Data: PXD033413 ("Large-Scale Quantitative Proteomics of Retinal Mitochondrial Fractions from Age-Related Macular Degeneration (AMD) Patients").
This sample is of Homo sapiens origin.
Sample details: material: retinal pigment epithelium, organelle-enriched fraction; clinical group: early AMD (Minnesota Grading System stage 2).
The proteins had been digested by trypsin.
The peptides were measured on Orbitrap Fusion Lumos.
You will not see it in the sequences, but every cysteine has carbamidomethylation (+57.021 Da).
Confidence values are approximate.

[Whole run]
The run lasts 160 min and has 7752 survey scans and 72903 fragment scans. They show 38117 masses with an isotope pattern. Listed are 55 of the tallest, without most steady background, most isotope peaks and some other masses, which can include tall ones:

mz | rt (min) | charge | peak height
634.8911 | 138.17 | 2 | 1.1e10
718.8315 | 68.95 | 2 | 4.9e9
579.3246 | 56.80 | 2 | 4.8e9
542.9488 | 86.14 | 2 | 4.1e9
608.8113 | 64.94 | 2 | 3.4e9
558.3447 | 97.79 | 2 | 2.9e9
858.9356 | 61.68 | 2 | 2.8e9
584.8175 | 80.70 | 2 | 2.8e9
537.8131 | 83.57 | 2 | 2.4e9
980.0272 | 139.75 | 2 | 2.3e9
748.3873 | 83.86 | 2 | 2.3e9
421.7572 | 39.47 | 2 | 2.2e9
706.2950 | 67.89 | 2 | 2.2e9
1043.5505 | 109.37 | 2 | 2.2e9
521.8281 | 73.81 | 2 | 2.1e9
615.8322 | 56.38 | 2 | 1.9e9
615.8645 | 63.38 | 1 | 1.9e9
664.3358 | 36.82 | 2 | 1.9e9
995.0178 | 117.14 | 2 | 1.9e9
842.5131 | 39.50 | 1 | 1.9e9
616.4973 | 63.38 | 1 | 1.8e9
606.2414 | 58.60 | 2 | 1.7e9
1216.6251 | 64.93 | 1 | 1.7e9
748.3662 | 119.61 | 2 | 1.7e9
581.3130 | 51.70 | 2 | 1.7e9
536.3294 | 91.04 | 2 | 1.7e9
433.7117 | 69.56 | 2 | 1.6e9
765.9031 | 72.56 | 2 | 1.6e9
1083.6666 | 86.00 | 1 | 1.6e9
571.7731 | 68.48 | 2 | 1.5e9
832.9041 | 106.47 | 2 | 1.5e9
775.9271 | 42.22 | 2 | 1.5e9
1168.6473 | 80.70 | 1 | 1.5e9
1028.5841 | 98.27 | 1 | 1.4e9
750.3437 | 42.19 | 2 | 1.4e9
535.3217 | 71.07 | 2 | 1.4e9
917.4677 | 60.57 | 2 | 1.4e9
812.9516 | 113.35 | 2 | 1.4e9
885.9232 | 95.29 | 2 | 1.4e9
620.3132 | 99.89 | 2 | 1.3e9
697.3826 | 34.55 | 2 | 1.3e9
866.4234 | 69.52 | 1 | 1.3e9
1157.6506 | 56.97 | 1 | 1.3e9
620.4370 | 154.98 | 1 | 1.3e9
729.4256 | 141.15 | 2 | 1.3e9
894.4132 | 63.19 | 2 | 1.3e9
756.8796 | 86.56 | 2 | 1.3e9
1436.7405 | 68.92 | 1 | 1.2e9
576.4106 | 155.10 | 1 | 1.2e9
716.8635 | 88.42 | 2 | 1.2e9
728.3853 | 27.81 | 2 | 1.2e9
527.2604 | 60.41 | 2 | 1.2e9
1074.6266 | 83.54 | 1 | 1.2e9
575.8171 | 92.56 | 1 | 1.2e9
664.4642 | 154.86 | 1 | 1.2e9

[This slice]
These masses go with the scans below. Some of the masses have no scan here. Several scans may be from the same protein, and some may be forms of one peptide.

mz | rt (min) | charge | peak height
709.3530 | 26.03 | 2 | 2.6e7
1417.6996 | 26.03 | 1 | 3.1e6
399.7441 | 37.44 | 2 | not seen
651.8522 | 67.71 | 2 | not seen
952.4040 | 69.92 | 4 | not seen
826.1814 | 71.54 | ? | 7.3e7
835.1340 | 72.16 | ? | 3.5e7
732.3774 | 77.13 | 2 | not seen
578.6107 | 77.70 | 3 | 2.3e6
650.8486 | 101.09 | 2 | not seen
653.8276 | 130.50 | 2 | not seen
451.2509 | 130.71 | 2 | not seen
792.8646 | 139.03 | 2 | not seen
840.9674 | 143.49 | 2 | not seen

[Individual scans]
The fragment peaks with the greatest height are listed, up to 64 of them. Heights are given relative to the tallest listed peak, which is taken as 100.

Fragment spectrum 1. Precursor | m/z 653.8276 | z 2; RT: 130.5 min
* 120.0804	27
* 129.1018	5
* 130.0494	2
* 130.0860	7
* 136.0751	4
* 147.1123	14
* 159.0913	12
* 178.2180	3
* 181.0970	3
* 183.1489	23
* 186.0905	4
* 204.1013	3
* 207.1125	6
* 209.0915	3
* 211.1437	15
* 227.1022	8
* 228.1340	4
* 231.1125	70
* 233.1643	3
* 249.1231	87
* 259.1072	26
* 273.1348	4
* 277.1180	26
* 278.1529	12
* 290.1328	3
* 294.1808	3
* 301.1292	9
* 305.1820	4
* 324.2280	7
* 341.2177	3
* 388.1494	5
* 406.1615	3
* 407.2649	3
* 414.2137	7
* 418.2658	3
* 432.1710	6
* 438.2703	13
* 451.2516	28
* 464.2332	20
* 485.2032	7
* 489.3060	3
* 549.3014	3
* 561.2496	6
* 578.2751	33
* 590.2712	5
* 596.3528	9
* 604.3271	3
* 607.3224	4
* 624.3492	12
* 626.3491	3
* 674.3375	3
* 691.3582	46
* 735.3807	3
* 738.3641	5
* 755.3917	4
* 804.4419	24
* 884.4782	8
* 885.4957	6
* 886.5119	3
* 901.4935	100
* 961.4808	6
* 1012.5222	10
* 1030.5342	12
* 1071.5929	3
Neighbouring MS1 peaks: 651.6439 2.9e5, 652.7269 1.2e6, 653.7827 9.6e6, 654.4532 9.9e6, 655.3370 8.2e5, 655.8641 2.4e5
Candidate peptides:
1. EFEPLLNWMK (confidence 99%)
From: Endoplasmin (HSP90B1, P14625)
Fragment matches: 120.0804 immonium F; 129.1018 y1-H2O+; 130.0860 y1-NH3+; 147.1123 y1+; 159.0913 immonium W; 183.1489 PL-CO internal; 209.0915 EP-H2O internal; 211.1437 PL internal; 227.1022 EP internal; 228.1340 LN internal; 249.1231 a2+; 259.1072 b2-H2O+; 273.1348 NW-CO internal; 277.1180 b2+; 278.1529 y2+; 301.1292 NW internal; 324.2280 PLL internal; 341.2177 LLN internal; 388.1494 b3-H2O+; 406.1615 b3+; 414.2137 LNW internal; 432.1710 NWM internal; 438.2703 PLLN internal; 451.2516 y7++; 464.2332 y3+; 485.2032 b4-H2O+; 561.2496 y4-NH3+; 578.2751 y4+; 624.3492 PLLNW internal; 674.3375 y5-NH3+; 691.3582 y5+; 755.3917 PLLNWM internal; 804.4419 y6+; 901.4935 y7+; 1012.5222 y8-H2O+; 1030.5342 y8+
Probable co-eluting peptide: EKAPSIIFIDELDAIGTK [z=3] - 305.1820 y3+; 418.2658 y4+; 489.3060 y5+; 604.3271 y6+; 626.3491 b6+; 961.4808 y9+

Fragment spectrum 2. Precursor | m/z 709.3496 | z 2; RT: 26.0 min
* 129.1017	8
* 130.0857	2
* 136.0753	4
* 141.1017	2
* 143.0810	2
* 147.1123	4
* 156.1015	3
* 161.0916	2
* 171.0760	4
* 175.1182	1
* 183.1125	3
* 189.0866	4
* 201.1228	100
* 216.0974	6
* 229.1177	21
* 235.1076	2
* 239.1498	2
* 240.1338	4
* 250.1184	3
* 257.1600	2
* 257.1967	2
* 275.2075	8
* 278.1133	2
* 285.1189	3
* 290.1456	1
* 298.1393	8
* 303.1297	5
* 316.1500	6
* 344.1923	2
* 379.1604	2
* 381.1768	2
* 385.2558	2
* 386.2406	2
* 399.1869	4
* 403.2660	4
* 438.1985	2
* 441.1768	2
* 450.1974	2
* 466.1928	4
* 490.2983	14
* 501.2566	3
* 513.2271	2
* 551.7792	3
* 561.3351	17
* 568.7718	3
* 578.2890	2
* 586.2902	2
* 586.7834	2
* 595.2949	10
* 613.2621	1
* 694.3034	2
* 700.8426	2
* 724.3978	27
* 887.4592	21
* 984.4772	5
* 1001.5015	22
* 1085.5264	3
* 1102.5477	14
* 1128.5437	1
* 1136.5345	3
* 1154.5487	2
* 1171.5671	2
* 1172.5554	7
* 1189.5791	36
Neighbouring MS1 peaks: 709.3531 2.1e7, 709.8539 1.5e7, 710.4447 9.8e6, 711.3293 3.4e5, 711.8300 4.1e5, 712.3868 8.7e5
Candidate peptides:
1. DISTNYYASQKK (confidence 99%)
From: Endoplasmin (HSP90B1, P14625)
Fragment matches: 129.1017 y1-H2O+; 130.0857 y1-NH3+; 136.0753 immonium Y; 147.1123 y1+; 161.0916 ST-CO internal; 171.0760 ST-H2O internal; 189.0866 ST internal; 201.1228 a2+; 216.0974 TN internal; 229.1177 b2+; 235.1076 YA internal; 250.1184 NY-CO internal; 257.1600 QK internal; 257.1967 y2-H2O+; 275.2075 y2+; 278.1133 NY internal; 285.1189 STN-H2O internal; 298.1393 b3-H2O+; 303.1297 STN internal; 316.1500 b3+; 344.1923 SQK internal; 379.1604 TNY internal; 385.2558 y3-H2O+; 386.2406 y3-NH3+; 399.1869 b4-H2O+; 403.2660 y3+; 441.1768 NYY internal; 450.1974 YASQ internal; 466.1928 STNY internal; 490.2983 y4+; 501.2566 y8++; 513.2271 b5-H2O+; 551.7792 y9++; 561.3351 y5+; 586.2902 y10-H2O++; 586.7834 y10-NH3++; 595.2949 y10++; 694.3034 b6+; 700.8426 precursor-NH3++; 724.3978 y6+; 887.4592 y7+; 984.4772 y8-NH3+; 1001.5015 y8+; 1085.5264 y9-NH3+; 1102.5477 y9+; 1171.5671 y10-H2O+; 1172.5554 y10-NH3+; 1189.5791 y10+

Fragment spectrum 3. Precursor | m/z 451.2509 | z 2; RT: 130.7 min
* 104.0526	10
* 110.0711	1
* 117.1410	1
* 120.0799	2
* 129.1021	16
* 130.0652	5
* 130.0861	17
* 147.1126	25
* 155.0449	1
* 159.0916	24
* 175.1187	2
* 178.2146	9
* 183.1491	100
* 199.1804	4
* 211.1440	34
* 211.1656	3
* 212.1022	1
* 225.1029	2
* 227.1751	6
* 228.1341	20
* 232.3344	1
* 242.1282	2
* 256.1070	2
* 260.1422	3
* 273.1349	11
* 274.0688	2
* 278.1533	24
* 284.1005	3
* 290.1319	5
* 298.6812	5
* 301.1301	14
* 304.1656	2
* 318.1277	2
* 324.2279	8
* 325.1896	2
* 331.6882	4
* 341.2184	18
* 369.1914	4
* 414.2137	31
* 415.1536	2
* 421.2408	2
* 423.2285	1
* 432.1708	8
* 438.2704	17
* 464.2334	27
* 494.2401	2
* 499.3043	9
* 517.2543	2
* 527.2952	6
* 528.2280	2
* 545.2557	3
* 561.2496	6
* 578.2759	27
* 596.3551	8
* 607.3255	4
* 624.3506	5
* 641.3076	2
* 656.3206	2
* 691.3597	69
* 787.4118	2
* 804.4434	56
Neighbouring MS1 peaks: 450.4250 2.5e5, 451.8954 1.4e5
Compared with scan 1, the neutral mass is about 405.15 Da lighter. Shared peaks include that scan's y1+, y2+, y3+, y4+, y5+ and y6+.
Candidate peptides:
1. PLLNWMK (confidence 99%)
From: Endoplasmin (HSP90B1, P14625)
Fragment matches: 104.0526 immonium M; 129.1021 y1-H2O+; 130.0861 y1-NH3+; 147.1126 y1+; 159.0916 immonium W; 183.1491 a2+; 199.1804 LL-CO internal; 211.1440 b2+; 227.1751 LL internal; 228.1341 LN internal; 260.1422 y2-H2O+; 273.1349 NW-CO internal; 278.1533 y2+; 290.1319 WM-CO internal; 301.1301 NW internal; 318.1277 WM internal; 324.2279 b3+; 341.2184 LLN internal; 414.2137 LNW internal; 421.2408 b4-NH3+; 432.1708 NWM internal; 438.2704 b4+; 464.2334 y3+; 527.2952 LLNW internal; 545.2557 LNWM internal; 561.2496 y4-NH3+; 578.2759 y4+; 596.3551 a5+; 607.3255 b5-NH3+; 624.3506 b5+; 691.3597 y5+; 787.4118 y6-NH3+; 804.4434 y6+

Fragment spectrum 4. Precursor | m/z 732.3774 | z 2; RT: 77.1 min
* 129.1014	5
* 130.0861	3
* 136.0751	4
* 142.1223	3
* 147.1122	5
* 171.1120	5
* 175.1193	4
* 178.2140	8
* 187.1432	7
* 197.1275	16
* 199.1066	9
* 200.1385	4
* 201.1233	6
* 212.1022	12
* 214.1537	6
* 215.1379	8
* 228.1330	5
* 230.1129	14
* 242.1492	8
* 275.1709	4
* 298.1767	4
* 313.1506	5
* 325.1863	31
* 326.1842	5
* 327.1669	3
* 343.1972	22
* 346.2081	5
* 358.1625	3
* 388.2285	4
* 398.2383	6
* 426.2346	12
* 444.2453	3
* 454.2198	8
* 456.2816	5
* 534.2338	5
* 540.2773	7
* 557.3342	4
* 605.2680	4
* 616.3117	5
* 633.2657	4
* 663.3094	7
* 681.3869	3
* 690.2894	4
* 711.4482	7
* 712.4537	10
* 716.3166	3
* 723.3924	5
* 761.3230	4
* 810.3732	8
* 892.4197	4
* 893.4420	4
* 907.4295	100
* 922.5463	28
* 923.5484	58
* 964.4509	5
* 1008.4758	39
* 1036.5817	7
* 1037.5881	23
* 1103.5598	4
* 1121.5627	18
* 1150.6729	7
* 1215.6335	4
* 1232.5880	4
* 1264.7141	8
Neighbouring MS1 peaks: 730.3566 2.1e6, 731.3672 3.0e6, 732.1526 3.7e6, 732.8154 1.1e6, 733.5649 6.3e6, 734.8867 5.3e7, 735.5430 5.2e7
Candidate peptides:
1. ITQLTPFN(-17.03)GYAGAK (confidence 70%)
2. none of these (confidence 30%)
From: Long-chain fatty acid transport protein 2 (SLC27A2, O14975), if the peptide is right
Fragment matches: 129.1014 y1-H2O+; 130.0861 y1-NH3+; 136.0751 immonium Y; 147.1122 y1+; 171.1120 TP-CO internal; 187.1432 a2+; 197.1275 b2-H2O+; 199.1066 TP internal; 200.1385 y2-H2O+; 201.1233 y2-NH3+; 212.1022 TQ-H2O internal; 214.1537 QL-CO internal; 215.1379 b2+; 230.1129 TQ internal; 242.1492 QL internal; 275.1709 y3+; 325.1863 b3-H2O+; 343.1972 b3+; 346.2081 y4+; 444.2453 TQLT internal; 454.2198 y9++; 456.2816 b4+; 557.3342 b5+; 616.3117 y12-H2O++; 633.2657 PFN(-17.03)GYA internal; 663.3094 y7+; 810.3732 y8+; 907.4295 y9+; 1008.4758 y10+; 1103.5598 y11-H2O+; 1121.5627 y11+; 1232.5880 y12-NH3+

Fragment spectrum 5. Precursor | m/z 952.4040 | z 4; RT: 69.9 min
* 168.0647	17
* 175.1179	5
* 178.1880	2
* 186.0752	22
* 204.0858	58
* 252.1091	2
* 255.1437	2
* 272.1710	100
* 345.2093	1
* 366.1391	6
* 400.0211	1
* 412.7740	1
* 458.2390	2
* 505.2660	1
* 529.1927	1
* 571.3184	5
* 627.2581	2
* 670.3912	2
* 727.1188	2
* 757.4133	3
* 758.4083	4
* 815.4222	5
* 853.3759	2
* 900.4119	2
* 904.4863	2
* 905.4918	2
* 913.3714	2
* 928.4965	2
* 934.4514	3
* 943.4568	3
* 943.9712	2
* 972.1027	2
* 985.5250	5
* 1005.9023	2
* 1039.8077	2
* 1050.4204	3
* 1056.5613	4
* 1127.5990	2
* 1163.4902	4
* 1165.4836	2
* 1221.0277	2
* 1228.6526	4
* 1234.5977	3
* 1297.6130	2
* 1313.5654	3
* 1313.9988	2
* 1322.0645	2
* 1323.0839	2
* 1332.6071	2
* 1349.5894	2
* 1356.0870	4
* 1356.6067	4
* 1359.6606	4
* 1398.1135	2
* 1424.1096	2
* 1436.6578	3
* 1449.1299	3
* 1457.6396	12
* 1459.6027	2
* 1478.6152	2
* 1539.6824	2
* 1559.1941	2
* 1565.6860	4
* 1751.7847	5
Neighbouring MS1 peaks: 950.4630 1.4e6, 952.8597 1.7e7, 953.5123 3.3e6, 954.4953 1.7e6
Candidate peptides:
1. HNN(+1095.40)DTQHIWESDSNEFSVIADPR (confidence 90%)
From: Endoplasmin (HSP90B1, P14625)
Fragment matches: 168.0647 HexNAc-2H2O; 175.1179 y1+; 186.0752 HexNAc-H2O; 204.0858 HexNAc; 252.1091 b2+; 255.1437 y2-NH3+; 272.1710 y2+; 366.1391 HexHexNAc; 458.2390 y4+; 571.3184 y5+; 670.3912 y6+; 757.4133 y7+; 904.4863 y8+; 905.4918 y8+ 13C; 972.1027 Y1+++; 1039.8077 Y2+++; 1234.5977 y11+; 1332.6071 y12-NH3+; 1356.0870 Y0++; 1436.6578 y13+; 1457.6396 Y1++; 1459.6027 b12-H2O+; 1559.1941 Y2++; 1565.6860 y14+; 1751.7847 y15+

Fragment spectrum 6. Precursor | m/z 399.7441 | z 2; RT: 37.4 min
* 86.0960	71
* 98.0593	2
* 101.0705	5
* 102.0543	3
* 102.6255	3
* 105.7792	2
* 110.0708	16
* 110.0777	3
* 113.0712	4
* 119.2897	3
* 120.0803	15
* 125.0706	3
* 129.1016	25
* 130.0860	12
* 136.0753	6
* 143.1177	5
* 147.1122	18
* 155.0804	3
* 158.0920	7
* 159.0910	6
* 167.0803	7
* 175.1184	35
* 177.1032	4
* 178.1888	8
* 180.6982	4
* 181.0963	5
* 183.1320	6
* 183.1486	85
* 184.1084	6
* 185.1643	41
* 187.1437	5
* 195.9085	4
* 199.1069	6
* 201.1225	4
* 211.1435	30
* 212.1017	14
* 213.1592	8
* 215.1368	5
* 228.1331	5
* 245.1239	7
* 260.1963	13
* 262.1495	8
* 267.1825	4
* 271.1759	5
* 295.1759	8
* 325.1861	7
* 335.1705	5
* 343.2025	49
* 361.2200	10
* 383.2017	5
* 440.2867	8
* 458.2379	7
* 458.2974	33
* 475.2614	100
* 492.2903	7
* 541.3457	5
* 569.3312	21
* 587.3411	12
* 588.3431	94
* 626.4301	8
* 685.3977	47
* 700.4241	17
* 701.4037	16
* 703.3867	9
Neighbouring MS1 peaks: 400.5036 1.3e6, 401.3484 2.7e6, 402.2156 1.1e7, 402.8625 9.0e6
Candidate peptides:
1. LPLNVSR (confidence 99%)
From: Endoplasmin (HSP90B1, P14625)
Fragment matches: 86.0960 immonium L/I; 158.0920 y1-NH3+; 175.1184 y1+; 183.1486 a2+; 211.1435 b2+; 228.1331 LN internal; 245.1239 y2-NH3+; 262.1495 y2+; 325.1861 PLN internal; 343.2025 y6++; 361.2200 y3+; 458.2379 y4-NH3+; 475.2614 y4+; 588.3431 y5+; 685.3977 y6+

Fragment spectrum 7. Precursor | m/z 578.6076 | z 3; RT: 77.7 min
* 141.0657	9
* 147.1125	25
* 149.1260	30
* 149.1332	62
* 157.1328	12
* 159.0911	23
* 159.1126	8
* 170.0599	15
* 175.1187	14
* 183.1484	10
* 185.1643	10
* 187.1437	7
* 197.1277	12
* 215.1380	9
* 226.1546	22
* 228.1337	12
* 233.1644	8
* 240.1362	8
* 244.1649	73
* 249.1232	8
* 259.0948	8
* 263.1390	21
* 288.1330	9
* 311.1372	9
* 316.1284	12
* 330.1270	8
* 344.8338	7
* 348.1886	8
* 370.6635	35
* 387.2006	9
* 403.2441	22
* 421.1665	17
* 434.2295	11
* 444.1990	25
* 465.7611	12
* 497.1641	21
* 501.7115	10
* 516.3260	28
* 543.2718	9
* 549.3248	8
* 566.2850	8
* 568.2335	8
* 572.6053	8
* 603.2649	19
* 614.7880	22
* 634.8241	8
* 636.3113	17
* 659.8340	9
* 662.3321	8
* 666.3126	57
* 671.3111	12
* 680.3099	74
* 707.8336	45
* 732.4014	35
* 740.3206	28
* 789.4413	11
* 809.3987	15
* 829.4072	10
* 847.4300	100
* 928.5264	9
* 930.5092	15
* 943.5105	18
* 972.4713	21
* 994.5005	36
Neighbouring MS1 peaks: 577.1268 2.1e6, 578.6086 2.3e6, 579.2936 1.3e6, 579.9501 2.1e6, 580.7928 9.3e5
Candidate peptides:
1. RVFITDDFHD(-18.01)MMPK (confidence 90%)
From: Endoplasmin (HSP90B1, P14625)
Fragment matches: 147.1125 y1+; 187.1437 IT-CO internal; 197.1277 IT-H2O internal; 215.1380 IT internal; 226.1546 y2-H2O+; 244.1649 y2+; 370.6635 y6++; 403.2441 b3+; 444.1990 y7++; 497.1641 HD(-18.01)MM internal; 501.7115 y8++; 516.3260 b4+; 566.2850 b9++; 572.6053 precursor-H2O+++; 603.2649 y5+; 614.7880 b10++; 671.3111 b11-H2O++; 680.3099 b11++; 732.4014 b6+; 740.3206 y6+; 847.4300 b7+; 994.5005 b8+

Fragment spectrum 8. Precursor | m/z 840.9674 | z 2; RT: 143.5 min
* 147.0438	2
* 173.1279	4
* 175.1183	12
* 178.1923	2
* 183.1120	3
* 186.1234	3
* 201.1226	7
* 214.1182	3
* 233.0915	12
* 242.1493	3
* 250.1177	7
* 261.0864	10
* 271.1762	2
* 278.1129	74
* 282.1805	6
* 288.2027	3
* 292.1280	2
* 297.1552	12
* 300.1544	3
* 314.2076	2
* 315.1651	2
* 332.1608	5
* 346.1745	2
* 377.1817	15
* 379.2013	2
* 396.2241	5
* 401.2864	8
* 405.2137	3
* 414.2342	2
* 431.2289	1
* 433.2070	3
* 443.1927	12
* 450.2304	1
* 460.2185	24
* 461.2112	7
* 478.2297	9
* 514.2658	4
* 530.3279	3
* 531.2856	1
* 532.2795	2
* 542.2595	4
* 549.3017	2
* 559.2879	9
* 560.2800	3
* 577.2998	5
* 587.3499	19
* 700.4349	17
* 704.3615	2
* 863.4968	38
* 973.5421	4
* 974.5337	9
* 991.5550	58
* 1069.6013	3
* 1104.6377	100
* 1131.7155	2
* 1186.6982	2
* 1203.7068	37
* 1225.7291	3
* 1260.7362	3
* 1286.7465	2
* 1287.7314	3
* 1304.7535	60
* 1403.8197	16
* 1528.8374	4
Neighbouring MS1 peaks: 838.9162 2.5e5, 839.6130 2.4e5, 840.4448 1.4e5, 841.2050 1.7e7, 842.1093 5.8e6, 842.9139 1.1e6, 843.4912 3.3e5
Candidate peptides:
1. YNVTVIQYIGELLR (confidence 99%)
From: Long-chain fatty acid transport protein 2 (SLC27A2, O14975)
Fragment matches: 173.1279 VT-CO internal; 175.1183 y1+; 183.1120 VT-H2O internal; 186.1234 NV-CO internal; 201.1226 VT internal; 214.1182 NV internal; 242.1493 IQ internal; 250.1177 a2+; 261.0864 b2-NH3+; 271.1762 y2-NH3+; 278.1129 b2+; 288.2027 y2+; 292.1280 QY internal; 297.1552 NVT-H2O internal; 300.1544 IGE internal; 314.2076 TVI internal; 315.1651 NVT internal; 377.1817 b3+; 401.2864 y3+; 405.2137 IQY internal; 414.2342 NVTV internal; 450.2304 a4+; 460.2185 b4-H2O+; 478.2297 b4+; 530.3279 y4+; 549.3017 a5+; 559.2879 b5-H2O+; 577.2998 b5+; 587.3499 y5+; 700.4349 y6+; 863.4968 y7+; 973.5421 y8-H2O+; 974.5337 y8-NH3+; 991.5550 y8+; 1104.6377 y9+; 1203.7068 y10+; 1286.7465 y11-H2O+; 1287.7314 y11-NH3+; 1304.7535 y11+; 1403.8197 y12+

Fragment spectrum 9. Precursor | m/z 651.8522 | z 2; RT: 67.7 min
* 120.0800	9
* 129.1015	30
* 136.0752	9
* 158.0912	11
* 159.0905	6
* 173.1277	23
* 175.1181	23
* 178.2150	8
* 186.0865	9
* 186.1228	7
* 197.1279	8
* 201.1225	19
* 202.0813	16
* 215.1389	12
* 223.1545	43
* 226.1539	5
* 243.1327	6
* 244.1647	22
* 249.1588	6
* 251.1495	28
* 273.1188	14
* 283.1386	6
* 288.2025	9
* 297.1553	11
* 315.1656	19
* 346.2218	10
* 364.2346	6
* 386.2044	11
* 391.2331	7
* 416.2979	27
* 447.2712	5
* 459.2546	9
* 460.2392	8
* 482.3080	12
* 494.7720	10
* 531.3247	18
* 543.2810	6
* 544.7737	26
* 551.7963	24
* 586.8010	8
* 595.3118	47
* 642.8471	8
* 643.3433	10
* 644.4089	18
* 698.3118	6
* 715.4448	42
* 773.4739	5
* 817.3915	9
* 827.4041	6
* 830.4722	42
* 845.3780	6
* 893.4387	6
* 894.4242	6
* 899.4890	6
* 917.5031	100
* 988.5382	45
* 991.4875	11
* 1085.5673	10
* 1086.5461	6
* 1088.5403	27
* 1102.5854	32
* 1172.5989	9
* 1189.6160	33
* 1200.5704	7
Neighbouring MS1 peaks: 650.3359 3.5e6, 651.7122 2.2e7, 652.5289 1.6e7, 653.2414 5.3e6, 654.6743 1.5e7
Candidate peptides:
1. ISNASDALDKIR (confidence 99%)
From: Endoplasmin (HSP90B1, P14625) (or a close relative)
Fragment matches: 158.0912 y1-NH3+; 173.1277 a2+; 175.1181 y1+; 186.0865 NA internal; 201.1225 b2+; 202.0813 SN internal; 273.1188 SNA internal; 288.2025 y2+; 297.1553 b3-H2O+; 315.1656 b3+; 386.2044 b4+; 416.2979 y3+; 459.2546 y8++; 494.7720 y9++; 531.3247 y4+; 543.2810 y10-NH3++; 551.7963 y10++; 586.8010 y11-NH3++; 595.3118 y11++; 642.8471 precursor-H2O++; 643.3433 precursor-NH3++; 644.4089 y5+; 715.4448 y6+; 830.4722 y7+; 899.4890 y8-H2O+; 917.5031 y8+; 988.5382 y9+; 1102.5854 y10+; 1172.5989 y11-NH3+; 1189.6160 y11+

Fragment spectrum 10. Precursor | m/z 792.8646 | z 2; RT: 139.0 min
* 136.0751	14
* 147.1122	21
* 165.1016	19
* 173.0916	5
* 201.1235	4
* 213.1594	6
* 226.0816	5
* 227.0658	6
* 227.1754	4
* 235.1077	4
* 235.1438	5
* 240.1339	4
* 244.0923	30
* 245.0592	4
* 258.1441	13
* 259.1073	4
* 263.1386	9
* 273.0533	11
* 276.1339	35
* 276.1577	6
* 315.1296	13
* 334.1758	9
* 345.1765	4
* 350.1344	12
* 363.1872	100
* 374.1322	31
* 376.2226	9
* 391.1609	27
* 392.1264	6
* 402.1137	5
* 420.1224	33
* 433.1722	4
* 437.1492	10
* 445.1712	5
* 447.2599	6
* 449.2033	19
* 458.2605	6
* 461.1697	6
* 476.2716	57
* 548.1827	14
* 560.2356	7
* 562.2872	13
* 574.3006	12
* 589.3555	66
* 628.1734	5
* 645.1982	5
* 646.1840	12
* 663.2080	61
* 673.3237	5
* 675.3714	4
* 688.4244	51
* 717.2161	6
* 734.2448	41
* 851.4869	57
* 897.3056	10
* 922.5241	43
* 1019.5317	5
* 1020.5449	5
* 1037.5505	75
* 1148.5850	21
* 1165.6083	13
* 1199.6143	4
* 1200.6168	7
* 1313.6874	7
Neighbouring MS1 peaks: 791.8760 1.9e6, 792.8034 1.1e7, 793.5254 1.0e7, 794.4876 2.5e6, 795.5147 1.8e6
Candidate peptides: no confident match

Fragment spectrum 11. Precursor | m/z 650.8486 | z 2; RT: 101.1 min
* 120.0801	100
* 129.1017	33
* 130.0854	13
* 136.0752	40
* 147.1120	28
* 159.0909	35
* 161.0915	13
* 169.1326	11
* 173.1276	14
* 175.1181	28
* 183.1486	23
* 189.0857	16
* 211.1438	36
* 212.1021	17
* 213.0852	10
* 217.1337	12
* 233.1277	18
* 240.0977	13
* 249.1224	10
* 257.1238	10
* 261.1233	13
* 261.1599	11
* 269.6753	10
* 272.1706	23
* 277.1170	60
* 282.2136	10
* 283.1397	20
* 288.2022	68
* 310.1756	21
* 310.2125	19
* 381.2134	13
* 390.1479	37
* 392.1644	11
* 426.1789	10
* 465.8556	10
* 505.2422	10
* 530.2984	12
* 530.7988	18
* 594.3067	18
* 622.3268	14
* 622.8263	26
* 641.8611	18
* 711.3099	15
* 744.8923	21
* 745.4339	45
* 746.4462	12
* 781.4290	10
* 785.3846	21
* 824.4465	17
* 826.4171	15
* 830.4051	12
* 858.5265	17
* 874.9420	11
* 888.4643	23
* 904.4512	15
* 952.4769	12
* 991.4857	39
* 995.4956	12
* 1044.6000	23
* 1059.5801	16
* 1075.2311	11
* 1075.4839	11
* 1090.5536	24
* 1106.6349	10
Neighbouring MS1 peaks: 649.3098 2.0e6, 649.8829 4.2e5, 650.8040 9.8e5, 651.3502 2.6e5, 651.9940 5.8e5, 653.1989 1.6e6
Candidate peptides: unidentified

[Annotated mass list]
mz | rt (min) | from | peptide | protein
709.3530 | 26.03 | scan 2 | DISTNYYASQKK | HSP90B1
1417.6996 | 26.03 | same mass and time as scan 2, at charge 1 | DISTNYYASQKK | HSP90B1
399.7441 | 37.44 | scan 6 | LPLNVSR | HSP90B1
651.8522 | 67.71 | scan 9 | ISNASDALDKIR | HSP90B1 (or a close relative)
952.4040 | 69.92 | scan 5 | HNN(+1095.40)DTQHIWESDSNEFSVIADPR | HSP90B1
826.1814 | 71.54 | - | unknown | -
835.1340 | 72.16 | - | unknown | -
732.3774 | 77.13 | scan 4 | ITQLTPFN(-17.03)GYAGAK (uncertain) | SLC27A2, if the peptide is right
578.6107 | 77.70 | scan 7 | RVFITDDFHD(-18.01)MMPK | HSP90B1
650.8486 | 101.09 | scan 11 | unknown | -
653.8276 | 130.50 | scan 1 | EFEPLLNWMK | HSP90B1
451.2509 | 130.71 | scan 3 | PLLNWMK | HSP90B1
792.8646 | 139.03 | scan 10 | unknown | -
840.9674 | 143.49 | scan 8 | YNVTVIQYIGELLR | SLC27A2

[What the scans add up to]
- Scans 1, 2, 3, 5, 6, 7 and 9: 7 peptides of Endoplasmin (HSP90B1, P14625). These scans cover residues 105-116, 215-237, 415-428, 442-448, 614-623 and 672-683 of its 803 residues. 1 of the peptides could also come from a close relative.